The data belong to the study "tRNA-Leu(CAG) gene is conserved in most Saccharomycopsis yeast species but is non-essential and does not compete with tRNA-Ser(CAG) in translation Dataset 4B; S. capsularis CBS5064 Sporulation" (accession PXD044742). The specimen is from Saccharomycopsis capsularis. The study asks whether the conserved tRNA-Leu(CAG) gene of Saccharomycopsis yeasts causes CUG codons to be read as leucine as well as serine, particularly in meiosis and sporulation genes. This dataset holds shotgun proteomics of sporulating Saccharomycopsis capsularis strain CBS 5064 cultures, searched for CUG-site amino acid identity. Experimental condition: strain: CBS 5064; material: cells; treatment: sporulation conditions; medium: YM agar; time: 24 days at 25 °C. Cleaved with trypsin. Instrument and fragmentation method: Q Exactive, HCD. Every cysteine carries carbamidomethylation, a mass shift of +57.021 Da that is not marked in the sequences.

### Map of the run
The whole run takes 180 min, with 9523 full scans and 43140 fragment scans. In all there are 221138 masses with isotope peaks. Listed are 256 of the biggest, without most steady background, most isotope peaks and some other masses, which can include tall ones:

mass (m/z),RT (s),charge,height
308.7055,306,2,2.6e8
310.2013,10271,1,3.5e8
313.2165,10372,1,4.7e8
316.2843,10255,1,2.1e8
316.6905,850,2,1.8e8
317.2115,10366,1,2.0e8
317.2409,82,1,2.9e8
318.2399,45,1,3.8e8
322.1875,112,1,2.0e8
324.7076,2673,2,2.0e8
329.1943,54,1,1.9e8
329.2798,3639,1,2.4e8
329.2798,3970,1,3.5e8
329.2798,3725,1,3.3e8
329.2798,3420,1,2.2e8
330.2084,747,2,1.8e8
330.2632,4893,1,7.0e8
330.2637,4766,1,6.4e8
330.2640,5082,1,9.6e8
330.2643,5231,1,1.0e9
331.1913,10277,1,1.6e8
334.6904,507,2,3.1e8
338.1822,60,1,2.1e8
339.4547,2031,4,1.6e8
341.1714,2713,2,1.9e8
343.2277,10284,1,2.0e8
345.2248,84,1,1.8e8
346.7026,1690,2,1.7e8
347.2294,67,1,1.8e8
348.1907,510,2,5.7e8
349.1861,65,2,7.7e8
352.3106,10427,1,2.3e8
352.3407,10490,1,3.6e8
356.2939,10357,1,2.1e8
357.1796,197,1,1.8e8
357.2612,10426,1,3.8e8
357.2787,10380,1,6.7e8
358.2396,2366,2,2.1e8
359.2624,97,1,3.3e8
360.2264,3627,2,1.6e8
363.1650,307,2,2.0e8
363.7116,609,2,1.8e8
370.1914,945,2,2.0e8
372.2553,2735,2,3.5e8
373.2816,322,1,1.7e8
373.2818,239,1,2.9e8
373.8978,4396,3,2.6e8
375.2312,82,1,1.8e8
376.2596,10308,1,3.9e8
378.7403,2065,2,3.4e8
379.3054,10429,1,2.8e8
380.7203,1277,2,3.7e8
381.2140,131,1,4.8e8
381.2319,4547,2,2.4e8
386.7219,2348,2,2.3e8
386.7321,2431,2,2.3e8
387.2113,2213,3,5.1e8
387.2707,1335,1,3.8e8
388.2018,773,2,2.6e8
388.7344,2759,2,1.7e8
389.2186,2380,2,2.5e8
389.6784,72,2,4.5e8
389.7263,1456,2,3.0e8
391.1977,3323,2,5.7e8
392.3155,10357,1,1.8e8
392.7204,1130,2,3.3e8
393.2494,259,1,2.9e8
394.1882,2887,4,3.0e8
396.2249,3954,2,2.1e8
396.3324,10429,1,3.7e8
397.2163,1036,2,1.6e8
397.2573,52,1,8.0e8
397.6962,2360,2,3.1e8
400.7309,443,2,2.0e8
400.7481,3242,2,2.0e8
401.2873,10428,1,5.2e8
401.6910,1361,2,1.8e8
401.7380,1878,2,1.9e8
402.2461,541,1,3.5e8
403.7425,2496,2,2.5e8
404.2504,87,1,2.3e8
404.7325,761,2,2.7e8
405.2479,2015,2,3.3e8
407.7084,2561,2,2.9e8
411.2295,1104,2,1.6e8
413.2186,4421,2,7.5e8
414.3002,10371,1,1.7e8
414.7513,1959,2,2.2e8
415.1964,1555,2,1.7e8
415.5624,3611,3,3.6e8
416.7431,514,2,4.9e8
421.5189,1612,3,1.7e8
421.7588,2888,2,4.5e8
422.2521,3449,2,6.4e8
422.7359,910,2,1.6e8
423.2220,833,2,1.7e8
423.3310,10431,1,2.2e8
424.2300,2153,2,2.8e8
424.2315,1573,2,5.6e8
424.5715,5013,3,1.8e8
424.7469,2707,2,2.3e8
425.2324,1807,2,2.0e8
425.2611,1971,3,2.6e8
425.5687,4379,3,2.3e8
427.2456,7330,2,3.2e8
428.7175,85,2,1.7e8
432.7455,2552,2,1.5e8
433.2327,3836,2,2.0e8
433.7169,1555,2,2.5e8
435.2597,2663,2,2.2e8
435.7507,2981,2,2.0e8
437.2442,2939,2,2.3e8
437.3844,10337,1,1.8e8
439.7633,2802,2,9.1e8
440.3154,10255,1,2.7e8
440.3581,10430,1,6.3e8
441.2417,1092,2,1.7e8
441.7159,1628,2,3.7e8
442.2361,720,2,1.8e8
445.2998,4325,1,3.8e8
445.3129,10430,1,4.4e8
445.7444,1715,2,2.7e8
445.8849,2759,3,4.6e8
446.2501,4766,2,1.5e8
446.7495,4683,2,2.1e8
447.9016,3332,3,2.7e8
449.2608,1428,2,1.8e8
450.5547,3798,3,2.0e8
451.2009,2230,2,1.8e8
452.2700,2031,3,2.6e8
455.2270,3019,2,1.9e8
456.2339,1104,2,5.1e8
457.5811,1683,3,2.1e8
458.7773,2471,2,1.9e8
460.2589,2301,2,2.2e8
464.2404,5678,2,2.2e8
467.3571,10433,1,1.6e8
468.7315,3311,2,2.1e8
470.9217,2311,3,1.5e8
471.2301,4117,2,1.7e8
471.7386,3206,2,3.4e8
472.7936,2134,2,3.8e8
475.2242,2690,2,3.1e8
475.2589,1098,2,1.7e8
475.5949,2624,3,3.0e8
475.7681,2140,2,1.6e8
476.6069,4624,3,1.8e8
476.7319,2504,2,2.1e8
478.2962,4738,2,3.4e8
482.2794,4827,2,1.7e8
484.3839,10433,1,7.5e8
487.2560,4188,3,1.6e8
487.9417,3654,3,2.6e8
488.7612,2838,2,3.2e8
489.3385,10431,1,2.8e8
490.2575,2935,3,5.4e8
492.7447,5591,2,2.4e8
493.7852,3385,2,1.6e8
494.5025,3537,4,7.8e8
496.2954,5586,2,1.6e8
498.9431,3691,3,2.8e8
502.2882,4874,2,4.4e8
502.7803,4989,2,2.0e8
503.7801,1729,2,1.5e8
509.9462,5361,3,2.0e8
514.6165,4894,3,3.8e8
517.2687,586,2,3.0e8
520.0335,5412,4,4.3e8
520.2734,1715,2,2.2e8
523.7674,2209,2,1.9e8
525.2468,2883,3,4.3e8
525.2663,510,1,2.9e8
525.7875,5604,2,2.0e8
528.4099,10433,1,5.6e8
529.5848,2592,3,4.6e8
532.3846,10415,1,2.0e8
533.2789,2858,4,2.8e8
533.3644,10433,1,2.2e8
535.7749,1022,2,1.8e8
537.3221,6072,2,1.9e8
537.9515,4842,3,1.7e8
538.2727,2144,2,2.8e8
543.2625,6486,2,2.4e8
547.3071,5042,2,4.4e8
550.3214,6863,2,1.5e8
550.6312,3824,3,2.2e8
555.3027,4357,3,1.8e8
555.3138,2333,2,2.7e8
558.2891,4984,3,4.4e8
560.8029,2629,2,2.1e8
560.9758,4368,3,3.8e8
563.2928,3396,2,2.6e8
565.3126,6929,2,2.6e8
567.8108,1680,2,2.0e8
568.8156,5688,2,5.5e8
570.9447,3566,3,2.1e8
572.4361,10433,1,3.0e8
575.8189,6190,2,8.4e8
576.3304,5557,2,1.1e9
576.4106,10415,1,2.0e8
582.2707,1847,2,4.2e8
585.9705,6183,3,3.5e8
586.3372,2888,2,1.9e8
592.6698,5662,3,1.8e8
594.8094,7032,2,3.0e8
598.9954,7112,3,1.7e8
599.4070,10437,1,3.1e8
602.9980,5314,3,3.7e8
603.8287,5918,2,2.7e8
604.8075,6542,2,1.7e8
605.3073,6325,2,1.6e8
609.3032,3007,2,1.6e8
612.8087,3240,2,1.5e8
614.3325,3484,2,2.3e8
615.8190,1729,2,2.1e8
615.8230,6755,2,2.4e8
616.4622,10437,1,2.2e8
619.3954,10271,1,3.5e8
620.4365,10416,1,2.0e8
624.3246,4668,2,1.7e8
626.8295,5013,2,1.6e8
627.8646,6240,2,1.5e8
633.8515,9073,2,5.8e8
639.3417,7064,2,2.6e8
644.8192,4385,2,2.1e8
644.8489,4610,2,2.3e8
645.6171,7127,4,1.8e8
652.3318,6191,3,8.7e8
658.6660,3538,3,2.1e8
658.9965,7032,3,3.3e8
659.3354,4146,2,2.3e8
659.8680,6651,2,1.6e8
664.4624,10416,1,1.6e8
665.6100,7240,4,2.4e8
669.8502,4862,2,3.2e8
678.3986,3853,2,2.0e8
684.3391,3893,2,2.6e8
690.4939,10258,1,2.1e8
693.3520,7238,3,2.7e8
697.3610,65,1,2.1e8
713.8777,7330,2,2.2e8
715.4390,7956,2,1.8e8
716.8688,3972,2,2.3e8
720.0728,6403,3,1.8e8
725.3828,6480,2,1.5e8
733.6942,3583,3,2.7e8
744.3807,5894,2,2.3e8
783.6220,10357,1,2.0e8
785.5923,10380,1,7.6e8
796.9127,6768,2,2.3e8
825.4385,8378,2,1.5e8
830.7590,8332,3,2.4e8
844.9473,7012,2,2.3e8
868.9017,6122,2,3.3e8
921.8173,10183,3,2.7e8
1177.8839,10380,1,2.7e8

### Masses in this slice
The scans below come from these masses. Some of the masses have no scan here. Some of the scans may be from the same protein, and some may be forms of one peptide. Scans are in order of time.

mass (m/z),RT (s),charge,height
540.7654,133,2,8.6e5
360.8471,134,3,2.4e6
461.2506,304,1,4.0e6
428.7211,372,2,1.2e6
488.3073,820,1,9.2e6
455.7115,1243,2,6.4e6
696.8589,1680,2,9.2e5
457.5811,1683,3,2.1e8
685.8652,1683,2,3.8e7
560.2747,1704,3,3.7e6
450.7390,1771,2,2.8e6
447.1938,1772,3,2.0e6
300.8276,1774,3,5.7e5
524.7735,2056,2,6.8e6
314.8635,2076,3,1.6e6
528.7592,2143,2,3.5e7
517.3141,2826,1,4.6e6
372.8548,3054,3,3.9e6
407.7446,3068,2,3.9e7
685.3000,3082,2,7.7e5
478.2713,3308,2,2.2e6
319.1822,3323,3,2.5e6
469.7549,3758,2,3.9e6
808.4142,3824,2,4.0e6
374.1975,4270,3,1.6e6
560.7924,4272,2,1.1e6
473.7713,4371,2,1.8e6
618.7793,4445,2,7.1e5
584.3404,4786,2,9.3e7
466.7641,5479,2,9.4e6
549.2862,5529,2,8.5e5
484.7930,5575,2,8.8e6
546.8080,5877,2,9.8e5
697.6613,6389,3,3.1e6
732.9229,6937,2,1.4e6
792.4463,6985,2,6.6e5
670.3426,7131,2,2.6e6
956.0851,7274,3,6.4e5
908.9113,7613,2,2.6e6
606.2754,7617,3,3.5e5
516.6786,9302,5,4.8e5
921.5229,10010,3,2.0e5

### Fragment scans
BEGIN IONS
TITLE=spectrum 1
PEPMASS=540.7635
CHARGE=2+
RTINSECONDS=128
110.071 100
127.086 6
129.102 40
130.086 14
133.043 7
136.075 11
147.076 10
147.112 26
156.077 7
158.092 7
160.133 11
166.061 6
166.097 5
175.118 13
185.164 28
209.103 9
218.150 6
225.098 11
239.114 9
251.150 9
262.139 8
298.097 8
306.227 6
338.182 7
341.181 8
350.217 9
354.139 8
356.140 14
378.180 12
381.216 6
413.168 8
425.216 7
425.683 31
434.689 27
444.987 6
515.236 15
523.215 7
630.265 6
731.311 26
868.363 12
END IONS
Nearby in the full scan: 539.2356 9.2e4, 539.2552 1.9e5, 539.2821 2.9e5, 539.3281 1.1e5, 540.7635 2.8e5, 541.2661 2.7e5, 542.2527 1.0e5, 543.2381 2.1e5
Peptide candidates:
- VLHTDHCAK	0.99
Protein: Fructose-bisphosphate aldolase (DASC09_045880, A0AAV5QQR6, Saccharomycopsis crataegensis)
Peak labels: 110.071 -> imm(H), 129.102 -> y1-H2O, 130.086 -> y1-NH3, 133.043 -> imm(C(cam)), 147.112 -> y1, 185.164 -> a2, 218.150 -> y2, 239.114 -> HT internal, 251.150 -> LH internal, 298.097 -> HC internal, 350.217 -> b3, 354.139 -> HTD internal, 378.180 -> y3, 425.683 -> y7-H2O++, 434.689 -> y7++, 515.236 -> y4, 630.265 -> y5, 731.311 -> y6, 868.363 -> y7

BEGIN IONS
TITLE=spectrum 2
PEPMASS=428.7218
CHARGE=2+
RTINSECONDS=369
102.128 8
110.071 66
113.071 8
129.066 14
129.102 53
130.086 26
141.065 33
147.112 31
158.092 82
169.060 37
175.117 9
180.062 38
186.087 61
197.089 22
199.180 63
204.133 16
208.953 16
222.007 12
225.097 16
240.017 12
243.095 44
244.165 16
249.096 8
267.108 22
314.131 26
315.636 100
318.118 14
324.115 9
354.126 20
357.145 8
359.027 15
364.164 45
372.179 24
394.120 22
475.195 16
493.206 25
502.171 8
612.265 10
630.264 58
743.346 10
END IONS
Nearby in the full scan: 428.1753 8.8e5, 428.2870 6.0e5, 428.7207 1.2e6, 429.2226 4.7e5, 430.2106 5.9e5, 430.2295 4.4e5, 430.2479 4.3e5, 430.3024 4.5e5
Peptide candidates:
- IIHECGK	0.99
Protein: Glucosamine 6-phosphate N-acetyltransferase (DASC09_056510, A0AAV5QUT3, Saccharomycopsis crataegensis)
Peak labels: 110.071 -> imm(H), 129.102 -> y1-H2O, 130.086 -> y1-NH3, 147.112 -> y1, 199.180 -> a2, 204.133 -> y2, 249.096 -> HE-H2O internal, 267.108 -> HE internal, 315.636 -> y5++, 364.164 -> y3, 372.179 -> y6++, 475.195 -> y4-H2O, 493.206 -> y4, 630.264 -> y5, 743.346 -> y6

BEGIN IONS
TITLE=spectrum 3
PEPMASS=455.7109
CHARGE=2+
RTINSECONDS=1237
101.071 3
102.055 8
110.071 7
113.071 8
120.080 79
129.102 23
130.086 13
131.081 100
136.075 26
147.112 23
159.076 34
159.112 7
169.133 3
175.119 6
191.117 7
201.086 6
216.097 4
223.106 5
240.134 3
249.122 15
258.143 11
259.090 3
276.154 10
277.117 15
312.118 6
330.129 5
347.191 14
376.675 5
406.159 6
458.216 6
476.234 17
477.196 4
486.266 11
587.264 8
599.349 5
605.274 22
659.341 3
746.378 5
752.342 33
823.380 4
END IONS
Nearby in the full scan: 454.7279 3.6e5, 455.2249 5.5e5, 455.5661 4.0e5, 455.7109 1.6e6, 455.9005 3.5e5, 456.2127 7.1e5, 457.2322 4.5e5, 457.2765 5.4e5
Peptide candidates:
- SAFEEAEK	0.99
Protein: AAA family ATPase (DASC09_051780, A0AAV5QSQ0, Saccharomycopsis crataegensis)
Peak labels: 102.055 -> imm(E), 120.080 -> imm(F), 129.102 -> y1-H2O, 130.086 -> y1-NH3, 131.081 -> a2, 147.112 -> y1, 159.076 -> b2, 201.086 -> EA internal, 249.122 -> FE-CO internal, 258.143 -> y2-H2O, 259.090 -> EE internal, 276.154 -> y2, 277.117 -> FE internal, 312.118 -> EEA-H2O internal, 330.129 -> EEA internal, 347.191 -> y3, 376.675 -> y6++, 406.159 -> FEE internal, 476.234 -> y4, 477.196 -> AFEE internal, 587.264 -> y5-H2O, 605.274 -> y5, 752.342 -> y6, 823.380 -> y7

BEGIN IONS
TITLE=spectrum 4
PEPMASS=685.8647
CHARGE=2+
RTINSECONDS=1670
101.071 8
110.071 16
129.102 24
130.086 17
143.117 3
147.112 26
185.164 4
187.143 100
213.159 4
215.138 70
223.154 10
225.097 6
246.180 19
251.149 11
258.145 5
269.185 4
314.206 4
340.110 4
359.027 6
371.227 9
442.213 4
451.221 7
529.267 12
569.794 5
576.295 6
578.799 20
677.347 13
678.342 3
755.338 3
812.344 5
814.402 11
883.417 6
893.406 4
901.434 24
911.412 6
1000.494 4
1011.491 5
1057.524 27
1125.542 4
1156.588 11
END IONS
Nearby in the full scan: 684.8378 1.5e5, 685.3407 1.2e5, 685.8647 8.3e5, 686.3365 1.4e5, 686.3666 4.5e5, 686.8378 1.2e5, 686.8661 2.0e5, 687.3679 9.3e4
Peptide candidates:
- TLVGVSHTNSEVK	0.99
Protein: quinol--cytochrome-c reductase (DASC09_011770, A0AAV5QGE0, Saccharomycopsis crataegensis)
Peak labels: 110.071 -> imm(H), 129.102 -> y1-H2O, 130.086 -> y1-NH3, 147.112 -> y1, 185.164 -> LV-CO internal, 187.143 -> a2, 213.159 -> LV internal, 215.138 -> b2, 225.097 -> SH internal, 246.180 -> y2, 314.206 -> b3, 371.227 -> b4, 442.213 -> y8-H2O++, 451.221 -> y8++, 529.267 -> y10++, 569.794 -> y11-H2O++, 576.295 -> y5, 578.799 -> y11++, 677.347 -> y6, 814.402 -> y7, 883.417 -> y8-H2O, 901.434 -> y8, 1000.494 -> y9, 1057.524 -> y10, 1125.542 -> b11, 1156.588 -> y11

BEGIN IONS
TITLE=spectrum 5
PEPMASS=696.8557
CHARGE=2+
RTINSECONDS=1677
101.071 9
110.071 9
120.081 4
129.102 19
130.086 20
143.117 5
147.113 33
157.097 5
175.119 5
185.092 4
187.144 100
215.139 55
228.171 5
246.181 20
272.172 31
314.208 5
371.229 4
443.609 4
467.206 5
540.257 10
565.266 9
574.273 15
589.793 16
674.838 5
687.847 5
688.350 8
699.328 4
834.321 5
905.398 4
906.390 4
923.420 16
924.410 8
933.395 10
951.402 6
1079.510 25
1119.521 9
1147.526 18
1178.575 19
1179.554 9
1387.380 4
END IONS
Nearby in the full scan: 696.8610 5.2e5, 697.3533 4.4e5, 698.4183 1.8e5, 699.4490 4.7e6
Compared with scan 4, the neutral mass is about 21.98 Da heavier. Recurring here: scan 4's b2, b3, b4, y1 and y2. Shifted by that mass, divided by the ion's charge: scan 4's b11 to 1147.526, y6 to 699.328, y8 to 923.420, y10 to 1079.510, y10++ to 540.257.
Peptide candidates:
- TLVGVSHTNSEVK plus a sodium ion in place of a proton (+21.982 Da), site not determined	0.90
Protein: quinol--cytochrome-c reductase (DASC09_011770, A0AAV5QGE0, Saccharomycopsis crataegensis)
Peak labels: 110.071 -> imm(H), 129.102 -> y1-H2O, 130.086 -> y1-NH3, 147.113 -> y1, 157.097 -> VG internal, 187.144 -> a2, 215.139 -> b2, 228.171 -> y2-H2O, 246.181 -> y2, 314.208 -> b3, 371.229 -> b4, 467.206 -> y4-NH3, 540.257 -> y10++, 565.266 -> b11-H2O++, 574.273 -> b11++, 589.793 -> y11++, 687.847 -> precursor-H2O++, 688.350 -> precursor-NH3++, 699.328 -> y6, 905.398 -> y8-H2O, 906.390 -> y8-NH3, 923.420 -> y8, 1079.510 -> y10, 1147.526 -> b11, 1178.575 -> y11

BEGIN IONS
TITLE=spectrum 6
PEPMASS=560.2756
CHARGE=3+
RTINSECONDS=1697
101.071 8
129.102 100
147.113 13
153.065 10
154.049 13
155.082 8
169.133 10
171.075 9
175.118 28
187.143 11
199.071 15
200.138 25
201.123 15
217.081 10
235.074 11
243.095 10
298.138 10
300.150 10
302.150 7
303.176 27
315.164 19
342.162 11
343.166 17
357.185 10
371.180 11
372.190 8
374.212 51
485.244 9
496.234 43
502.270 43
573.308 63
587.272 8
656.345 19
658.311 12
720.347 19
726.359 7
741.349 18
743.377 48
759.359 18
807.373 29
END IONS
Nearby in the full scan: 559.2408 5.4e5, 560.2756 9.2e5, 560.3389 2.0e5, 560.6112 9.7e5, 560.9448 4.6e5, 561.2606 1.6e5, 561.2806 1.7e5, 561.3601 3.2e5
Peptide candidates: unidentified

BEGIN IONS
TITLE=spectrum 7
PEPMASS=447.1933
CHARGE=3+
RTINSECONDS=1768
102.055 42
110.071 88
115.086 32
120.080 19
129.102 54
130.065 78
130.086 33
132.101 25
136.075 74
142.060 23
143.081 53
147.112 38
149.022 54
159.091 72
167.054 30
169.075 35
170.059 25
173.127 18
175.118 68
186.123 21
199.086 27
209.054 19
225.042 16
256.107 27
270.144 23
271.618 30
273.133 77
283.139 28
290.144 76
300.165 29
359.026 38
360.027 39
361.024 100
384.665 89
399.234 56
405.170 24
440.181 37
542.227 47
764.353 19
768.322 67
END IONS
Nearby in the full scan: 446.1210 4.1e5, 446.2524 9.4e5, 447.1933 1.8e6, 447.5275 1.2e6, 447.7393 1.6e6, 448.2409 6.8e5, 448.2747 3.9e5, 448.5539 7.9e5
Peptide candidates:
- NWAAEPEHDDR	0.99
Protein: quinol--cytochrome-c reductase (DASC09_011770, A0AAV5QGE0, Saccharomycopsis crataegensis)
Peak labels: 102.055 -> imm(E), 110.071 -> imm(H), 159.091 -> imm(W), 175.118 -> y1, 271.618 -> y4++, 273.133 -> a2, 290.144 -> y2, 384.665 -> y6++, 405.170 -> y3, 440.181 -> y7-H2O++, 542.227 -> y4, 768.322 -> y6

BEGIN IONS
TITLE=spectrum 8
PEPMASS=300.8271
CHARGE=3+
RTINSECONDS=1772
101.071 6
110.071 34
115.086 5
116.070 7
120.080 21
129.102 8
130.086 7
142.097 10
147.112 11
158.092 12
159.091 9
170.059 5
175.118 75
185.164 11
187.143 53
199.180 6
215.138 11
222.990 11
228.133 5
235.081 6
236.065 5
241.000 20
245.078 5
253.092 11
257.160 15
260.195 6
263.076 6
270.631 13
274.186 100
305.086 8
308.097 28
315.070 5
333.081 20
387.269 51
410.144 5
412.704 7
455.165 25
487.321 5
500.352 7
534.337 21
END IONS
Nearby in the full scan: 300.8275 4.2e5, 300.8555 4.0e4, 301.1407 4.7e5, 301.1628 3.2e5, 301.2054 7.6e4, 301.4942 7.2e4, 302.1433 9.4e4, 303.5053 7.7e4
Peptide candidates:
- NDHFIVR	0.98
Protein: AAA family ATPase (DASC09_051780, A0AAV5QSQ0, Saccharomycopsis crataegensis)
Peak labels: 110.071 -> imm(H), 120.080 -> imm(F), 158.092 -> y1-NH3, 175.118 -> y1, 253.092 -> DH internal, 257.160 -> y2-NH3, 274.186 -> y2, 387.269 -> y3, 534.337 -> y4

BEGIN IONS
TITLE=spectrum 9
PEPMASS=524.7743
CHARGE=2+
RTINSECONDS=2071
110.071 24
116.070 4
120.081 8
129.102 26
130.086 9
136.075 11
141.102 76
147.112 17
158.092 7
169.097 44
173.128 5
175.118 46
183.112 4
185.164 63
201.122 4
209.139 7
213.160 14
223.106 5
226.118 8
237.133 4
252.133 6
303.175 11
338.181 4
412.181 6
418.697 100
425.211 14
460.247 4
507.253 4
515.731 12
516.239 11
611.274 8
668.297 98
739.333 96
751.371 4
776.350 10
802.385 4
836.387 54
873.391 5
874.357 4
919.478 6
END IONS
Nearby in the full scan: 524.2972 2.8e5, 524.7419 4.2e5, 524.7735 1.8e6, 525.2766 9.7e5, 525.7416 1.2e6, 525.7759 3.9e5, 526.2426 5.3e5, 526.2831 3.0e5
Peptide candidates: none found

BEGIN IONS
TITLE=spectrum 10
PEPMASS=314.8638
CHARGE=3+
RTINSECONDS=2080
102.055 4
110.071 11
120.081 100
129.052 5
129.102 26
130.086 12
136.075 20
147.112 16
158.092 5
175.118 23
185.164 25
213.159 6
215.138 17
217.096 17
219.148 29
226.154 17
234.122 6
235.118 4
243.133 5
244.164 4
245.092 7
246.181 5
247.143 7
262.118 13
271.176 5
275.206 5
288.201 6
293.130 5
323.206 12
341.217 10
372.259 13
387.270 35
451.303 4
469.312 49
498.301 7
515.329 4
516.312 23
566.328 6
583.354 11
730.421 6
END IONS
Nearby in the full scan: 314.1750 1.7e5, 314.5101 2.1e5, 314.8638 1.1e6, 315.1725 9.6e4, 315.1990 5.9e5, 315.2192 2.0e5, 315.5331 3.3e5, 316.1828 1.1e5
Peptide candidates:
- IVFNPPKK	0.99
Protein: quinol--cytochrome-c reductase (DASC09_011770, A0AAV5QGE0, Saccharomycopsis crataegensis)
Peak labels: 120.081 -> imm(F), 129.102 -> y1-H2O, 130.086 -> y1-NH3, 147.112 -> y1, 185.164 -> a2, 213.159 -> b2, 219.148 -> VF-CO internal, 226.154 -> PK internal, 234.122 -> FN-CO internal, 247.143 -> VF internal, 262.118 -> FN internal, 275.206 -> y2, 323.206 -> PPK internal, 372.259 -> y3, 451.303 -> y4-H2O, 469.312 -> y4, 566.328 -> y5-NH3, 583.354 -> y5, 730.421 -> y6

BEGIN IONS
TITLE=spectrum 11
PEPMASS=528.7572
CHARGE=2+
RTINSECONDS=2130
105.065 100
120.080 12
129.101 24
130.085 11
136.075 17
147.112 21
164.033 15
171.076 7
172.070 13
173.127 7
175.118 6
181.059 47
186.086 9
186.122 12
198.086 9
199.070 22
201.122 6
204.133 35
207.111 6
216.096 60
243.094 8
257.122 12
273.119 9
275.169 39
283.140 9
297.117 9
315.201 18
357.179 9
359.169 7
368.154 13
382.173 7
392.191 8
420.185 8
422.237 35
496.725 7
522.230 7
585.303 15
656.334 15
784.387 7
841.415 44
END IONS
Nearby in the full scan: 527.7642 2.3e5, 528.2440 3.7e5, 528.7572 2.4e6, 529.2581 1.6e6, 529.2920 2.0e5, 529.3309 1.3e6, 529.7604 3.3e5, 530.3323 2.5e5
Peptide candidates:
- SQGGAAYFAGK	0.99
Protein: Fructose-bisphosphate aldolase (DASC09_045880, A0AAV5QQR6, Saccharomycopsis crataegensis)
Peak labels: 120.080 -> imm(F), 129.101 -> y1-H2O, 130.085 -> y1-NH3, 136.075 -> imm(Y), 147.112 -> y1, 186.086 -> QG internal, 186.122 -> y2-H2O, 198.086 -> b2-H2O, 199.070 -> b2-NH3, 204.133 -> y2, 216.096 -> b2, 257.122 -> GGAA internal, 273.119 -> b3, 275.169 -> y3, 382.173 -> AYF internal, 422.237 -> y4, 585.303 -> y5, 656.334 -> y6, 784.387 -> y8, 841.415 -> y9

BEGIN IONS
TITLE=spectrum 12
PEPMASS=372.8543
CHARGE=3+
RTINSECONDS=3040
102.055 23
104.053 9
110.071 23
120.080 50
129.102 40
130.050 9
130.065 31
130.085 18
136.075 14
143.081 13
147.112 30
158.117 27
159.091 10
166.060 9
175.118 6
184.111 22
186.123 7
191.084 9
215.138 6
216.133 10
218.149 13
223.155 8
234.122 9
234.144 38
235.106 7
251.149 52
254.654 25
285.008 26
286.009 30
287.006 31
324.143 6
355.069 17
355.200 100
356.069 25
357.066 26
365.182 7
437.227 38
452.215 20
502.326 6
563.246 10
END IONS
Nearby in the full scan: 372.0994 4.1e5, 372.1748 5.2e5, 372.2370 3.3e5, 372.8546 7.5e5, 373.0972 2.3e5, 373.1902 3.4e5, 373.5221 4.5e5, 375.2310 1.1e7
Peptide candidates:
- LHWVESMSK	0.70
- LHWVEAM[+15.9949]SK	0.30
Another sequence also explains some of the peaks.
Protein: V-type proton ATPase subunit a (DASC09_010500, A0AAV5QH69, Saccharomycopsis crataegensis), if the peptide is right
Peak labels (first sequence): 102.055 -> imm(E), 104.053 -> imm(M), 110.071 -> imm(H), 129.102 -> y1-H2O, 130.085 -> y1-NH3, 147.112 -> y1, 159.091 -> imm(W), 216.133 -> y2-H2O, 223.155 -> a2, 234.144 -> y2, 251.149 -> b2, 365.182 -> y3, 437.227 -> b3, 452.215 -> y4, 563.246 -> y5-H2O

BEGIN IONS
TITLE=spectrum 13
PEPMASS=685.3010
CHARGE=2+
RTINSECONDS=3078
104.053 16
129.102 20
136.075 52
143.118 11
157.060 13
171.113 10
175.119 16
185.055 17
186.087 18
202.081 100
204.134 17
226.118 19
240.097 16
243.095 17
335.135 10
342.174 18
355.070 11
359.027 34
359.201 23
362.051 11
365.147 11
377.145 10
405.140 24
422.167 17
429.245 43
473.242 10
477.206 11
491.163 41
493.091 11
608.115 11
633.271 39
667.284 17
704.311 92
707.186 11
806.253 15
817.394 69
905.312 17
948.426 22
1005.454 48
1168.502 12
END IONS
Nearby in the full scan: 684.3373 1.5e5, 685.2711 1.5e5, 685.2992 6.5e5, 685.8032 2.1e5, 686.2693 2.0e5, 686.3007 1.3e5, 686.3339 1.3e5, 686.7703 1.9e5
Peptide candidates:
- SNYGMIACNPSR	0.99
Protein: Fatty acid synthase subunit beta (DASC09_062620, A0AAV5QXV4, Saccharomycopsis crataegensis)
Peak labels: 104.053 -> imm(M), 136.075 -> imm(Y), 175.119 -> y1, 185.055 -> b2-NH3, 202.081 -> b2, 335.135 -> NYG internal, 342.174 -> y3-NH3, 359.201 -> y3, 365.147 -> b3, 405.140 -> b4-NH3, 422.167 -> b4, 473.242 -> y4, 633.271 -> y5, 704.311 -> y6, 817.394 -> y7, 948.426 -> y8, 1005.454 -> y9, 1168.502 -> y10

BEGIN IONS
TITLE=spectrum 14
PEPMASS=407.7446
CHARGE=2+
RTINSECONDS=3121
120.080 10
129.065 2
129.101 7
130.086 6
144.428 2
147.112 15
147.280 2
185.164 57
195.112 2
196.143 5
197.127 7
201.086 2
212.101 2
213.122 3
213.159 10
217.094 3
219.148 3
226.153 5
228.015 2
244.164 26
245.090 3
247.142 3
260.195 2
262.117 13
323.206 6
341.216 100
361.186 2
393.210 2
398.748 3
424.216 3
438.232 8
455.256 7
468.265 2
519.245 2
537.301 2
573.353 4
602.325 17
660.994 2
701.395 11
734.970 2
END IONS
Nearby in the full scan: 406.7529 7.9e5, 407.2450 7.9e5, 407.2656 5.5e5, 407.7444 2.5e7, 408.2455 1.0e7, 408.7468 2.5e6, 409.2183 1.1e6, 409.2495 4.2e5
Compared with scan 10, the neutral mass is about 128.09 Da lighter. Recurring here: scan 10's b2 and y1. Shifted by that mass: scan 10's y3 to 244.164 (y2 here), y4 to 341.216 (y3 here), y5 to 455.256 (y4 here), y6 to 602.325 (y5 here).
Peptide candidates:
- IVFNPPK	0.99
Protein: quinol--cytochrome-c reductase (DASC09_011770, A0AAV5QGE0, Saccharomycopsis crataegensis)
Peak labels: 120.080 -> imm(F), 129.101 -> y1-H2O, 130.086 -> y1-NH3, 147.112 -> y1, 185.164 -> a2, 195.112 -> PP internal, 212.101 -> NP internal, 213.159 -> b2, 219.148 -> VF-CO internal, 226.153 -> y2-H2O, 244.164 -> y2, 247.142 -> VF internal, 262.117 -> FN internal, 323.206 -> y3-H2O, 341.216 -> y3, 361.186 -> VFN internal, 438.232 -> y4-NH3, 455.256 -> y4, 602.325 -> y5, 701.395 -> y6

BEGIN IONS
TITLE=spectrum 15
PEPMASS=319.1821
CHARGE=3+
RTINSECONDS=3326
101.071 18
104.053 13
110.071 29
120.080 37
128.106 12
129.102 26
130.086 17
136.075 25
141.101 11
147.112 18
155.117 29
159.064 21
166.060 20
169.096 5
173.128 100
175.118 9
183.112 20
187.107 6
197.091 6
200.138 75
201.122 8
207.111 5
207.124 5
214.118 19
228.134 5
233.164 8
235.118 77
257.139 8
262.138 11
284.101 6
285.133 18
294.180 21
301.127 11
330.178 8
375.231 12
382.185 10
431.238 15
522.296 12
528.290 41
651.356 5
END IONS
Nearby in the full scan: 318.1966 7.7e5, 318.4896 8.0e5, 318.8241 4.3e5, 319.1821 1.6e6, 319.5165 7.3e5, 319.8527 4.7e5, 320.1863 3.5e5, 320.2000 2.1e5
Peptide candidates:
- TVNIPHFK	0.99
Protein: Zinc finger-containing protein (DASC09_015550, A0AAV5QIB5, Saccharomycopsis crataegensis)
Peak labels: 110.071 -> imm(H), 120.080 -> imm(F), 129.102 -> y1-H2O, 130.086 -> y1-NH3, 147.112 -> y1, 173.128 -> a2, 183.112 -> b2-H2O, 201.122 -> b2, 294.180 -> y2, 382.185 -> PHF internal, 431.238 -> y3, 528.290 -> y4

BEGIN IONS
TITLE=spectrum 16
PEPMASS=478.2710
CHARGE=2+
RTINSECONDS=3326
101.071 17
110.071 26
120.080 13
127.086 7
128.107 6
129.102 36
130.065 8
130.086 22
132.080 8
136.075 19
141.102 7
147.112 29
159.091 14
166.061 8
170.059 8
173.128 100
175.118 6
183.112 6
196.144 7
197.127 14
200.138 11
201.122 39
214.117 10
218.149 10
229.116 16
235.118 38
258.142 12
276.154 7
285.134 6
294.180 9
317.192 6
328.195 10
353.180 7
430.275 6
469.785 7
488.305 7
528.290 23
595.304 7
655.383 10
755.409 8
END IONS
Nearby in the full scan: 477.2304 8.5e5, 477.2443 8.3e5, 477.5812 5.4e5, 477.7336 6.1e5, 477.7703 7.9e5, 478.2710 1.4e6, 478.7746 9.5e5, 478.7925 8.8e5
The same neutral mass as scan 15, at another charge and at about the same time. Recurring here: scan 15's b2, y1, y2 and y4.
Peptide candidates:
- TVNIPHFK	0.90
Protein: Zinc finger-containing protein (DASC09_015550, A0AAV5QIB5, Saccharomycopsis crataegensis)
Peak labels: 110.071 -> imm(H), 120.080 -> imm(F), 129.102 -> y1-H2O, 130.086 -> y1-NH3, 147.112 -> y1, 173.128 -> a2, 183.112 -> b2-H2O, 201.122 -> b2, 214.117 -> VN internal, 235.118 -> PH internal, 285.134 -> HF internal, 294.180 -> y2, 528.290 -> y4, 755.409 -> y6

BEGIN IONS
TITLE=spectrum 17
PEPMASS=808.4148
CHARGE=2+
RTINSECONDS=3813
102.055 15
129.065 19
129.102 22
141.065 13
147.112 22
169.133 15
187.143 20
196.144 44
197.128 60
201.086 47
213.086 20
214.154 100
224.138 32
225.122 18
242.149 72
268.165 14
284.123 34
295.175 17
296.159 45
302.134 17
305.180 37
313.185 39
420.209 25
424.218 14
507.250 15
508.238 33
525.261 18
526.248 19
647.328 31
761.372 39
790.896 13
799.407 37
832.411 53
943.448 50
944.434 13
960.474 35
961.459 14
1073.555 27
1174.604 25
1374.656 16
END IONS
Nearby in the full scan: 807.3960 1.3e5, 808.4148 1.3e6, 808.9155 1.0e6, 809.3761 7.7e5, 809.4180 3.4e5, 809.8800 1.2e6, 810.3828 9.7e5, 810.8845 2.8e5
Peptide candidates: no reliable match

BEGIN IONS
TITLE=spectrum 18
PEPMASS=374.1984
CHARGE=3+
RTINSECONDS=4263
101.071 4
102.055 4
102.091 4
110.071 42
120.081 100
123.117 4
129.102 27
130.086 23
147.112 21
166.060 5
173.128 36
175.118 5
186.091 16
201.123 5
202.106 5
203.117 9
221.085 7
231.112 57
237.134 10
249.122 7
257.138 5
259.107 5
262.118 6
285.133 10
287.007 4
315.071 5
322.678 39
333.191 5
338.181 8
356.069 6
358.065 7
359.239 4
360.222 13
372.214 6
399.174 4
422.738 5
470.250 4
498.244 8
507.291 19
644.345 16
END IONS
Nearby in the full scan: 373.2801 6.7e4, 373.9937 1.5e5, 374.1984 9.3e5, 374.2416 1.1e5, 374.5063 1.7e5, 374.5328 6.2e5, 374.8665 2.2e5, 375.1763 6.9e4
Peptide candidates:
- EFTVHFGGVK	0.99
Protein: Fatty acid synthase subunit beta (DASC09_062620, A0AAV5QXV4, Saccharomycopsis crataegensis)
Peak labels: 102.055 -> a1, 110.071 -> imm(H), 120.081 -> imm(F), 129.102 -> y1-H2O, 130.086 -> y1-NH3, 147.112 -> y1, 173.128 -> TV-CO internal, 201.123 -> TV internal, 237.134 -> VH internal, 249.122 -> a2, 257.138 -> HF-CO internal, 259.107 -> b2-H2O, 262.118 -> FGG internal, 285.133 -> HF internal, 322.678 -> y6++, 338.181 -> TVH internal, 360.222 -> y4, 372.214 -> y7++, 399.174 -> HFGG internal, 422.738 -> y8++, 507.291 -> y5, 644.345 -> y6

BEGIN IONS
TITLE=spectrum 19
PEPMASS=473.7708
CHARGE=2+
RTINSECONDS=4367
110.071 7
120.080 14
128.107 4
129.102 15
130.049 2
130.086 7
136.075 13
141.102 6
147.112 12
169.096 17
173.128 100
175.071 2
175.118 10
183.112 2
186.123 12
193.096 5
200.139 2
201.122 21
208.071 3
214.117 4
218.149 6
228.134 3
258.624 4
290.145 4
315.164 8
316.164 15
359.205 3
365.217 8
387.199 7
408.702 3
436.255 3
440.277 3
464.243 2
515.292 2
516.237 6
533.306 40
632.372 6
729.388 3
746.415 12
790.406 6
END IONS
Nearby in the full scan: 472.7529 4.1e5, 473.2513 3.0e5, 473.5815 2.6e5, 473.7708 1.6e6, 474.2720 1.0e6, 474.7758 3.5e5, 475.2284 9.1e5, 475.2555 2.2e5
Peptide candidates:
- SINVPAFAK	0.99
Protein: Erp2 protein (DASC09_046120, A0AAV5QQZ2, Saccharomycopsis crataegensis)
Peak labels: 120.080 -> imm(F), 129.102 -> y1-H2O, 130.086 -> y1-NH3, 141.102 -> PA-CO internal, 147.112 -> y1, 169.096 -> PA internal, 173.128 -> a2, 183.112 -> b2-H2O, 186.123 -> NV-CO internal, 200.139 -> y2-H2O, 201.122 -> b2, 214.117 -> NV internal, 218.149 -> y2, 228.134 -> IN internal, 315.164 -> b3, 316.164 -> PAF internal, 365.217 -> y3, 387.199 -> PAFA internal, 436.255 -> y4, 533.306 -> y5, 632.372 -> y6, 729.388 -> b7, 746.415 -> y7

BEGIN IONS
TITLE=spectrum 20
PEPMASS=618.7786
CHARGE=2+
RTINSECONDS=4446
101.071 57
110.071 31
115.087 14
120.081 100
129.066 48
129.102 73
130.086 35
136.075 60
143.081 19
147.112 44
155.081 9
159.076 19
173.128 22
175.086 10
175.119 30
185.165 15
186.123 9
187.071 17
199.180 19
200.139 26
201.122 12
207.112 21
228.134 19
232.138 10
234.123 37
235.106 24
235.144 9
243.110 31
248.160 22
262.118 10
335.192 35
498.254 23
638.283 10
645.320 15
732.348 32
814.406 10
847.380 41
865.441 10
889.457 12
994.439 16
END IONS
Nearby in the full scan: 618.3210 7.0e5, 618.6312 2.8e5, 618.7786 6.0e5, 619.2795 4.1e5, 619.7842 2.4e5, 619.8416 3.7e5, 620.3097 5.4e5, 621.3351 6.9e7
Peptide candidates:
- GANFDSFYSTK	0.99
Protein: AAA family ATPase (DASC09_004060, A0AAV5QEA3, Saccharomycopsis crataegensis)
Peak labels: 101.071 -> a2, 120.081 -> imm(F), 129.066 -> b2, 129.102 -> y1-H2O, 130.086 -> y1-NH3, 136.075 -> imm(Y), 147.112 -> y1, 207.112 -> SF-CO internal, 234.123 -> NF-CO internal, 235.106 -> SF internal, 243.110 -> b3, 248.160 -> y2, 262.118 -> NF internal, 335.192 -> y3, 498.254 -> y4, 645.320 -> y5, 732.348 -> y6, 847.380 -> y7

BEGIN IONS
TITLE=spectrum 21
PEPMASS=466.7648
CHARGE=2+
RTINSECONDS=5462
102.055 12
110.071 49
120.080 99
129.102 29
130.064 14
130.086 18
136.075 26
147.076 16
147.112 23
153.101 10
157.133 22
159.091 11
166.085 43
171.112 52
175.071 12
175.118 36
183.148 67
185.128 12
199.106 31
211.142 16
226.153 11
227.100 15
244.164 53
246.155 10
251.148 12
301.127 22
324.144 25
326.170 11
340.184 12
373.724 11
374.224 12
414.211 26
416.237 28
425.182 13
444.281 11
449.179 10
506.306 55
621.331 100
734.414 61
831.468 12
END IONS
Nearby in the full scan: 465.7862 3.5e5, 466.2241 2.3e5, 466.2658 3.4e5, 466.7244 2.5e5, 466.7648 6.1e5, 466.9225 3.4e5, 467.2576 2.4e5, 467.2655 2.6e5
Peptide candidates:
- TPIDFLAR	0.99
Protein: Glycerol-3-phosphate dehydrogenase (DASC09_049870, A0AAV5QS06, Saccharomycopsis crataegensis)
Peak labels: 120.080 -> imm(F), 157.133 -> LA-CO internal, 171.112 -> a2, 175.118 -> y1, 183.148 -> PI-CO internal, 185.128 -> LA internal, 199.106 -> b2, 211.142 -> PI internal, 246.155 -> y2, 326.170 -> PID internal, 416.237 -> y7++, 506.306 -> y4, 621.331 -> y5, 734.414 -> y6, 831.468 -> y7

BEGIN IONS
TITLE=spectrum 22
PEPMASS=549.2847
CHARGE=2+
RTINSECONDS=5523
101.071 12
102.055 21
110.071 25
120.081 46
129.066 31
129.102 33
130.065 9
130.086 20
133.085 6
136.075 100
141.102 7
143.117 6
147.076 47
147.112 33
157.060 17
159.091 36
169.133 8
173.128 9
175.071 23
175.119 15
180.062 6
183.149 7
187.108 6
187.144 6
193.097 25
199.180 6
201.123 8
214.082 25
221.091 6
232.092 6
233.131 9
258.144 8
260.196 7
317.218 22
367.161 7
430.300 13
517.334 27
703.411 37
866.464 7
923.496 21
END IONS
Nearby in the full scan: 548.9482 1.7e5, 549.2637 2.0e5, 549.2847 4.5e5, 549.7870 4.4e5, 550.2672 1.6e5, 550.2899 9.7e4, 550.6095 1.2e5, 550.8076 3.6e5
Peptide candidates:
- SSGYWSLGLK	0.99
Protein: Phospholipase D1 (DASC09_014140, A0AAV5QH79, Saccharomycopsis crataegensis)
Peak labels: 129.102 -> y1-H2O, 130.086 -> y1-NH3, 136.075 -> imm(Y), 147.076 -> a2, 147.112 -> y1, 157.060 -> b2-H2O, 159.091 -> imm(W), 173.128 -> SL-CO internal, 175.071 -> b2, 193.097 -> GY-CO internal, 201.123 -> SL internal, 214.082 -> b3-H2O, 221.091 -> GY internal, 232.092 -> b3, 258.144 -> SLG internal, 260.196 -> y2, 317.218 -> y3, 430.300 -> y4, 517.334 -> y5, 703.411 -> y6, 923.496 -> y8

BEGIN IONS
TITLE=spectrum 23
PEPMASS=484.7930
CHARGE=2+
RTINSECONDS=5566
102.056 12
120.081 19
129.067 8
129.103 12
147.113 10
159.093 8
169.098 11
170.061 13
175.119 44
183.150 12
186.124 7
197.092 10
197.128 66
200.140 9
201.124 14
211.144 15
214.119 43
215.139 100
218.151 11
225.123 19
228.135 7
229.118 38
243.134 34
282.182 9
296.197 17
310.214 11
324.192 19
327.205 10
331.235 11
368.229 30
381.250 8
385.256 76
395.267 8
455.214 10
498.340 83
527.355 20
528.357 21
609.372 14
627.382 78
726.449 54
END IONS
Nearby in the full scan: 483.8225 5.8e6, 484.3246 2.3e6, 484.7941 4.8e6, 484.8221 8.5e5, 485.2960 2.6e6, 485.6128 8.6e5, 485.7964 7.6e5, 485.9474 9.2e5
Peptide candidates:
- ELVELPLR	0.95
Protein: AAA family ATPase (DASC09_051780, A0AAV5QSQ0, Saccharomycopsis crataegensis)
Peak labels: 102.056 -> a1, 175.119 -> y1, 183.150 -> LP-CO internal, 201.124 -> VE-CO internal, 211.144 -> LP internal, 215.139 -> a2, 225.123 -> b2-H2O, 229.118 -> VE internal, 243.134 -> b2, 324.192 -> b3-H2O, 368.229 -> y3-NH3, 385.256 -> y3, 498.340 -> y4, 609.372 -> y5-H2O, 627.382 -> y5, 726.449 -> y6

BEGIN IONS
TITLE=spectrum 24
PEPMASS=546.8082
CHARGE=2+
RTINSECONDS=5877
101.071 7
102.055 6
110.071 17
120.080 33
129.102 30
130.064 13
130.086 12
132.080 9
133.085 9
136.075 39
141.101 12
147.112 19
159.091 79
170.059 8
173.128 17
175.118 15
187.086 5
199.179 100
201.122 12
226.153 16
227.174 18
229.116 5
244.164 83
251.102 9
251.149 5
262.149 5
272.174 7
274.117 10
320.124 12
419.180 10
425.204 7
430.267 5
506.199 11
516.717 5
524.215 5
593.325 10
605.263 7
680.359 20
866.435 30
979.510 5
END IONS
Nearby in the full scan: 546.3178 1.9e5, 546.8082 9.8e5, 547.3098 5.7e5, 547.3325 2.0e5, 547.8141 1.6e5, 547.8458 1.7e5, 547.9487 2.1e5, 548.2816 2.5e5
Peptide candidates:
- LLWSYSVPK	0.99
Protein: Rho family guanine nucleotide exchange factor (DASC09_039050, A0AAV5QNT5, Saccharomycopsis crataegensis)
Peak labels: 129.102 -> y1-H2O, 130.086 -> y1-NH3, 136.075 -> imm(Y), 147.112 -> y1, 159.091 -> imm(W), 199.179 -> a2, 226.153 -> y2-H2O, 227.174 -> b2, 244.164 -> y2, 251.102 -> SY internal, 274.117 -> WS internal, 425.204 -> y7-NH3++, 430.267 -> y4, 524.215 -> WSYS internal, 593.325 -> y5, 680.359 -> y6, 866.435 -> y7

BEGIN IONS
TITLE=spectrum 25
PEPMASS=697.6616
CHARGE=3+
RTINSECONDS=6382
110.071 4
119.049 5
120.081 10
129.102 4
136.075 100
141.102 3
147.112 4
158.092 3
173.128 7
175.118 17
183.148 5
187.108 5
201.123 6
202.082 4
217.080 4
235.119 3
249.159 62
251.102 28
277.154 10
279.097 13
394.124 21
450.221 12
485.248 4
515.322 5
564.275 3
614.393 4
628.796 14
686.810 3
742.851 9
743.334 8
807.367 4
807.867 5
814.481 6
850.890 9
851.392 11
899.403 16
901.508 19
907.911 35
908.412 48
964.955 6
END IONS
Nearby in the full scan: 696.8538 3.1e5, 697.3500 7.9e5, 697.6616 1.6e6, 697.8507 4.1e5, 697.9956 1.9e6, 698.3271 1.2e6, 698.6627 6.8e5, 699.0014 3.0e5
Peptide candidates:
- YINSELDELDREEFYR	0.99
Protein: V-type proton ATPase subunit D (DASC09_036970, A0AAV5QNI3, Saccharomycopsis crataegensis)
Peak labels: 120.081 -> imm(F), 136.075 -> imm(Y), 158.092 -> y1-NH3, 175.118 -> y1, 202.082 -> NS internal, 217.080 -> SE internal, 249.159 -> a2, 277.154 -> b2, 450.221 -> y6++, 485.248 -> y3, 564.275 -> y8++, 628.796 -> y9++, 742.851 -> y11++, 743.334 -> y5, 807.367 -> y12++, 807.867 -> y12++ 13C, 850.890 -> y13++, 851.392 -> y13++ 13C, 899.403 -> y14-NH3++, 907.911 -> y14++, 908.412 -> y14++ 13C

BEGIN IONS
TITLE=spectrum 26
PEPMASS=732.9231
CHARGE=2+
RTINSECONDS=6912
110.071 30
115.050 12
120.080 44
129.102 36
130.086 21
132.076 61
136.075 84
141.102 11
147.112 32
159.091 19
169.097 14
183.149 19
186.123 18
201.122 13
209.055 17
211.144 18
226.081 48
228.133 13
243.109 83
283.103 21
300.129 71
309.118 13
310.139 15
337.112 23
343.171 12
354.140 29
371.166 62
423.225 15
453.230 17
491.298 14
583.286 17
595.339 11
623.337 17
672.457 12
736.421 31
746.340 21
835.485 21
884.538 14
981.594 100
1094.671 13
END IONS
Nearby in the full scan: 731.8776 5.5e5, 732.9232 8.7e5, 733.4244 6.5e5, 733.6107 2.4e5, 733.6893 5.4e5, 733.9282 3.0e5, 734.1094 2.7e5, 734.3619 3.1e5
Peptide candidates:
- NQGALPPDLSLIVK	0.99
Protein: quinol--cytochrome-c reductase (DASC09_011770, A0AAV5QGE0, Saccharomycopsis crataegensis)
Peak labels: 129.102 -> y1-H2O, 130.086 -> y1-NH3, 147.112 -> y1, 183.149 -> LP-CO internal, 201.122 -> LS internal, 211.144 -> LP internal, 226.081 -> b2-NH3, 243.109 -> b2, 283.103 -> b3-NH3, 300.129 -> b3, 310.139 -> PPD internal, 343.171 -> a4, 354.140 -> b4-NH3, 371.166 -> b4, 423.225 -> LPPD internal, 491.298 -> y9++, 623.337 -> PPDLSL internal, 672.457 -> y6, 884.538 -> y8, 981.594 -> y9, 1094.671 -> y10

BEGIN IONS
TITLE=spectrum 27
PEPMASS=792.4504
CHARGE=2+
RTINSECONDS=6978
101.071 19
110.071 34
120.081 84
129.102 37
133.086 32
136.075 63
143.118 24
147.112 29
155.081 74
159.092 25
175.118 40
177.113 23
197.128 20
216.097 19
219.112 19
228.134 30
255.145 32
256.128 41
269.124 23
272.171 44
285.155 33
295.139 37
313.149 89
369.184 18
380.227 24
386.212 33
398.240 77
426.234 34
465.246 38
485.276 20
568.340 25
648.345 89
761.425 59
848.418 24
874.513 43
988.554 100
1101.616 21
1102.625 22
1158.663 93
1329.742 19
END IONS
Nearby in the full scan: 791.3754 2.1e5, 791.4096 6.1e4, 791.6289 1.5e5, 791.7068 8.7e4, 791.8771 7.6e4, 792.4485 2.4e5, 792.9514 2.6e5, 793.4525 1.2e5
Peptide candidates:
- PGTGIGINLIYVNPR	0.99
Protein: Fatty acid synthase subunit beta (DASC09_062620, A0AAV5QXV4, Saccharomycopsis crataegensis)
Peak labels: 136.075 -> imm(Y), 155.081 -> b2, 175.118 -> y1, 216.097 -> GTG internal, 228.134 -> a3, 255.145 -> y2-NH3, 256.128 -> b3, 272.171 -> y2, 285.155 -> a4, 295.139 -> b4-H2O, 313.149 -> b4, 369.184 -> y3-NH3, 386.212 -> y3, 398.240 -> a5, 426.234 -> b5, 465.246 -> b6-H2O, 485.276 -> y4, 648.345 -> y5, 761.425 -> y6, 874.513 -> y7, 988.554 -> y8, 1158.663 -> y10

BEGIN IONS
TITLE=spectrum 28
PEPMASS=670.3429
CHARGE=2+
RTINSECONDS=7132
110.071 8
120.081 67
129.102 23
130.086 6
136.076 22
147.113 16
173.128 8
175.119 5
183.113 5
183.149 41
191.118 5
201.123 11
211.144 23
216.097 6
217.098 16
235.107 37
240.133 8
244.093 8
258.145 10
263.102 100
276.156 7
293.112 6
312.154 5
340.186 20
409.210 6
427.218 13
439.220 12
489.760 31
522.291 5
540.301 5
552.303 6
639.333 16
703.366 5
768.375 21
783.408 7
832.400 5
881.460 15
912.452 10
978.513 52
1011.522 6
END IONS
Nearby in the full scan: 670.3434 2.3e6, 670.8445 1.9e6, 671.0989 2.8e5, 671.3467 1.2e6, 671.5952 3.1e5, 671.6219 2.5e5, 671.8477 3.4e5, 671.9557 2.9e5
Peptide candidates:
- FDVPLESLYEK	0.99
Protein: Translation initiation factor eIF2 subunit alpha (DASC09_025790, A0AAV5QKV1, Saccharomycopsis crataegensis)
Peak labels: 120.081 -> imm(F), 129.102 -> y1-H2O, 130.086 -> y1-NH3, 136.076 -> imm(Y), 147.113 -> y1, 173.128 -> SL-CO internal, 183.113 -> SL-H2O internal, 183.149 -> PL-CO internal, 201.123 -> SL internal, 211.144 -> PL internal, 235.107 -> a2, 258.145 -> y2-H2O, 263.102 -> b2, 276.156 -> y2, 293.112 -> YE internal, 312.154 -> DVP internal, 340.186 -> PLE internal, 427.218 -> PLES internal, 439.220 -> y3, 489.760 -> y8++, 540.301 -> PLESL internal, 552.303 -> y4, 639.333 -> y5, 703.366 -> PLESLY internal, 768.375 -> y6, 881.460 -> y7, 978.513 -> y8

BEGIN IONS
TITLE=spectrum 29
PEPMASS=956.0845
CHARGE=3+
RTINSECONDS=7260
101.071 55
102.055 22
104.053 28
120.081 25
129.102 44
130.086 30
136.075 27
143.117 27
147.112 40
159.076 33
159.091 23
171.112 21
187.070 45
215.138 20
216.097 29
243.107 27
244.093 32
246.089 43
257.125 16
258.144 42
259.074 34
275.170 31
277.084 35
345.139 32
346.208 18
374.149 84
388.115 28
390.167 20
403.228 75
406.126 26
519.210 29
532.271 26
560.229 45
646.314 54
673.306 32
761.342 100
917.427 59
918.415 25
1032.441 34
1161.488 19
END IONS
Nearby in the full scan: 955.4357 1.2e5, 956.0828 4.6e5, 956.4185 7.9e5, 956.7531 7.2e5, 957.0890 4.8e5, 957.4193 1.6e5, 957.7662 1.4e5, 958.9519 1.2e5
Peptide candidates:
- MNQWLEM[+15.9949]EIGITGGEEDGVNNEAADK	0.90
Protein: Fructose-bisphosphate aldolase (DASC09_045880, A0AAV5QQR6, Saccharomycopsis crataegensis)
Peak labels: 101.071 -> imm(Q), 102.055 -> imm(E), 104.053 -> imm(M), 129.102 -> y1-H2O, 130.086 -> y1-NH3, 147.112 -> y1, 159.091 -> imm(W), 216.097 -> TGG internal, 244.093 -> GGE internal, 246.089 -> b2, 345.139 -> TGGE internal, 374.149 -> b3, 388.115 -> EM[+15.9949]E-H2O internal, 390.167 -> LEM[+15.9949] internal, 406.126 -> EM[+15.9949]E internal, 519.210 -> LEM[+15.9949]E internal, 560.229 -> b4, 673.306 -> b5, 761.342 -> y7, 917.427 -> y9, 1032.441 -> y10, 1161.488 -> y11

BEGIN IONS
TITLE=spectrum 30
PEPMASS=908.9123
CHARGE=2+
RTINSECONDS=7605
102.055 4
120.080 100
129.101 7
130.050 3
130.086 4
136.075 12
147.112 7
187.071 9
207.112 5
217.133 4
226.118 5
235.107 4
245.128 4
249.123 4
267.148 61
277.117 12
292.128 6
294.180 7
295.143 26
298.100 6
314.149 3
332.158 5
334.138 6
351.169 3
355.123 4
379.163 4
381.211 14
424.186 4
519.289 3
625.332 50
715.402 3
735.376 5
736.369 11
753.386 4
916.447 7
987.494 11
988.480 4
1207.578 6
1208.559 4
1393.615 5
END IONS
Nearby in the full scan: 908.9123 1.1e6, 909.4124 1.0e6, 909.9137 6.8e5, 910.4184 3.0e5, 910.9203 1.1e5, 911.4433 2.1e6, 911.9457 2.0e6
Peptide candidates:
- FFEGEGYAYQPFSFK	0.99
Protein: V-type proton ATPase subunit a (DASC09_010500, A0AAV5QH69, Saccharomycopsis crataegensis)
Peak labels: 102.055 -> imm(E), 120.080 -> imm(F), 129.101 -> y1-H2O, 130.086 -> y1-NH3, 136.075 -> imm(Y), 147.112 -> y1, 187.071 -> EG internal, 207.112 -> YA-CO internal, 217.133 -> PF-CO internal, 226.118 -> QP internal, 235.107 -> YA internal, 245.128 -> PF internal, 249.123 -> FE-CO internal, 267.148 -> a2, 277.117 -> FE internal, 292.128 -> YQ internal, 294.180 -> y2, 295.143 -> b2, 314.149 -> PFS-H2O internal, 332.158 -> PFS internal, 334.138 -> FEG internal, 381.211 -> y3, 424.186 -> b3, 625.332 -> y5, 735.376 -> y6-H2O, 736.369 -> y6-NH3, 753.386 -> y6, 916.447 -> y7, 987.494 -> y8, 1207.578 -> y10, 1393.615 -> y12

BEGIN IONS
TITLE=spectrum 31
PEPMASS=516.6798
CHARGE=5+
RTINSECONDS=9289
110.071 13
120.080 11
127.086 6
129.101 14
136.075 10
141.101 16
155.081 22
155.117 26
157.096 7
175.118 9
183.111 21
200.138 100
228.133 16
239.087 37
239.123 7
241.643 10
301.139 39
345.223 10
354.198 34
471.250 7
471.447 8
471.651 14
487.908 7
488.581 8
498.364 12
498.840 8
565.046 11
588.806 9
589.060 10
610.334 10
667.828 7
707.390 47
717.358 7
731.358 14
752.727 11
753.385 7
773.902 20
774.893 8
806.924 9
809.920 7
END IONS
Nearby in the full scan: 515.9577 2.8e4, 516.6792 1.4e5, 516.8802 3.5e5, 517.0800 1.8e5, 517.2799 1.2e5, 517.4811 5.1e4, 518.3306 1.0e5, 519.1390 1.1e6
Peptide candidates: none found

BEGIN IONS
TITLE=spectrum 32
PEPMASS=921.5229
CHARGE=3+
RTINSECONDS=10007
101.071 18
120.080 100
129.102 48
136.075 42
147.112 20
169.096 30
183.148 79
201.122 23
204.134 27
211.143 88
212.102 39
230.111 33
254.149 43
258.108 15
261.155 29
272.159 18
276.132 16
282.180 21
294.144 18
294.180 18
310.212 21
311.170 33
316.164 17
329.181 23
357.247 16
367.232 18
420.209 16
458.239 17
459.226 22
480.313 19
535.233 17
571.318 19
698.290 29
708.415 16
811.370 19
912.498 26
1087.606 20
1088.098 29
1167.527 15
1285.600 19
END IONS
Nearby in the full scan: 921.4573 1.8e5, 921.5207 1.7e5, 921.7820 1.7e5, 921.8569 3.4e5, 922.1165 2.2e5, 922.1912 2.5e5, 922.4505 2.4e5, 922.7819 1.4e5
Peptide candidates:
- QTVFLPLVGLVEPSELKPGDIIGVNK	0.60
- something else	0.40
Protein: 26S proteasome regulatory subunit 6A (DASC09_052740, A0AAV5QTW8, Saccharomycopsis crataegensis), if the peptide is right
Peak labels: 101.071 -> a1, 120.080 -> imm(F), 129.102 -> y1-H2O, 147.112 -> y1, 212.102 -> b2-H2O, 230.111 -> b2, 261.155 -> y2, 310.212 -> PLV internal, 311.170 -> b3-H2O, 329.181 -> b3, 367.232 -> PLVG internal, 458.239 -> b4-H2O, 459.226 -> b4-NH3, 480.313 -> PLVGL internal, 571.318 -> b5-H2O, 912.498 -> y9, 1087.606 -> y21++, 1088.098 -> y21++ 13C

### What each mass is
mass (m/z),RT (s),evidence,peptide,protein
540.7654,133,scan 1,VLHTDHCAK,Fructose-bisphosphate aldolase (A0AAV5QQR6)
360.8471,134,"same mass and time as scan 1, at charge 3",VLHTDHCAK,Fructose-bisphosphate aldolase (A0AAV5QQR6)
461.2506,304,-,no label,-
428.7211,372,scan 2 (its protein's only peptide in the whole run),IIHECGK,Glucosamine 6-phosphate N-acetyltransferase (A0AAV5QUT3) (rests on one peptide)
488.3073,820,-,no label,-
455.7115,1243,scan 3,SAFEEAEK,AAA family ATPase (A0AAV5QSQ0)
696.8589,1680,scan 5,TLVGVSHTNSEVK with a sodium ion in place of a proton (+21.982 Da) (unlocalised),quinol--cytochrome-c reductase (A0AAV5QGE0)
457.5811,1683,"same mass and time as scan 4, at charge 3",TLVGVSHTNSEVK,quinol--cytochrome-c reductase (A0AAV5QGE0)
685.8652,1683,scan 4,TLVGVSHTNSEVK,quinol--cytochrome-c reductase (A0AAV5QGE0)
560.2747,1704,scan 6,no label,-
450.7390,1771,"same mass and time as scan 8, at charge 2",NDHFIVR,AAA family ATPase (A0AAV5QSQ0)
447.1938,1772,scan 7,NWAAEPEHDDR,quinol--cytochrome-c reductase (A0AAV5QGE0)
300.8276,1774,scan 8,NDHFIVR,AAA family ATPase (A0AAV5QSQ0)
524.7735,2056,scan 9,no label,-
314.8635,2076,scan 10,IVFNPPKK,quinol--cytochrome-c reductase (A0AAV5QGE0)
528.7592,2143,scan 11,SQGGAAYFAGK,Fructose-bisphosphate aldolase (A0AAV5QQR6)
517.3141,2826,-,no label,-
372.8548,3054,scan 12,LHWVESMSK (uncertain),"V-type proton ATPase subunit a (A0AAV5QH69), if the peptide is right"
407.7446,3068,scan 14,IVFNPPK,quinol--cytochrome-c reductase (A0AAV5QGE0)
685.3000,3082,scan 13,SNYGMIACNPSR,Fatty acid synthase subunit beta (A0AAV5QXV4)
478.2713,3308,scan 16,TVNIPHFK,Zinc finger-containing protein (A0AAV5QIB5)
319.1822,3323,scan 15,TVNIPHFK,Zinc finger-containing protein (A0AAV5QIB5)
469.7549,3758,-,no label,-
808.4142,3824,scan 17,no label,-
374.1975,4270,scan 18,EFTVHFGGVK,Fatty acid synthase subunit beta (A0AAV5QXV4)
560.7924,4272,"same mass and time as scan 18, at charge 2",EFTVHFGGVK,Fatty acid synthase subunit beta (A0AAV5QXV4)
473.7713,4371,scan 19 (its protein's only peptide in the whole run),SINVPAFAK,Erp2 protein (A0AAV5QQZ2) (rests on one peptide)
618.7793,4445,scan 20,GANFDSFYSTK,AAA family ATPase (A0AAV5QEA3)
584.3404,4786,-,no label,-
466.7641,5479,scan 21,TPIDFLAR,Glycerol-3-phosphate dehydrogenase (A0AAV5QS06)
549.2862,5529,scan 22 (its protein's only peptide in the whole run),SSGYWSLGLK,Phospholipase D1 (A0AAV5QH79) (rests on one peptide)
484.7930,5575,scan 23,ELVELPLR,AAA family ATPase (A0AAV5QSQ0)
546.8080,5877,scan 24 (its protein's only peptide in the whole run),LLWSYSVPK,Rho family guanine nucleotide exchange factor (A0AAV5QNT5) (rests on one peptide)
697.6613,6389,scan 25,YINSELDELDREEFYR,V-type proton ATPase subunit D (A0AAV5QNI3)
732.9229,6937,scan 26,NQGALPPDLSLIVK,quinol--cytochrome-c reductase (A0AAV5QGE0)
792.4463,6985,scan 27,PGTGIGINLIYVNPR,Fatty acid synthase subunit beta (A0AAV5QXV4)
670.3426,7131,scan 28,FDVPLESLYEK,Translation initiation factor eIF2 subunit alpha (A0AAV5QKV1)
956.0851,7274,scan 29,MNQWLEM[+15.9949]EIGITGGEEDGVNNEAADK,Fructose-bisphosphate aldolase (A0AAV5QQR6)
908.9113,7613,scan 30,FFEGEGYAYQPFSFK,V-type proton ATPase subunit a (A0AAV5QH69)
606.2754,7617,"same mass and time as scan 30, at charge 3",FFEGEGYAYQPFSFK,V-type proton ATPase subunit a (A0AAV5QH69)
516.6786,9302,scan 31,no label,-
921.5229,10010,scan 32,QTVFLPLVGLVEPSELKPGDIIGVNK (uncertain),"26S proteasome regulatory subunit 6A (A0AAV5QTW8), if the peptide is right"

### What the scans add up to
- Scans 1, 11 and 29: 3 peptides of Fructose-bisphosphate aldolase (DASC09_045880, A0AAV5QQR6, Saccharomycopsis crataegensis). These scans cover residues 63-73, 106-114 and 168-193 of its 360 residues.
- Scans 3, 8 and 23: 3 peptides of AAA family ATPase (DASC09_051780, A0AAV5QSQ0, Saccharomycopsis crataegensis). These scans cover residues 160-166, 229-236 and 299-306 of its 831 residues.
- Scans 4, 5, 7, 10, 14 and 26: 5 peptides of quinol--cytochrome-c reductase (DASC09_011770, A0AAV5QGE0, Saccharomycopsis crataegensis). These scans cover residues 109-121, 164-177, 251-261 and 295-302 of its 302 residues.
- Scans 13, 18 and 27: 3 peptides of Fatty acid synthase subunit beta (DASC09_062620, A0AAV5QXV4, Saccharomycopsis crataegensis). These scans cover residues 645-659, 1734-1743 and 1869-1880 of its 2069 residues.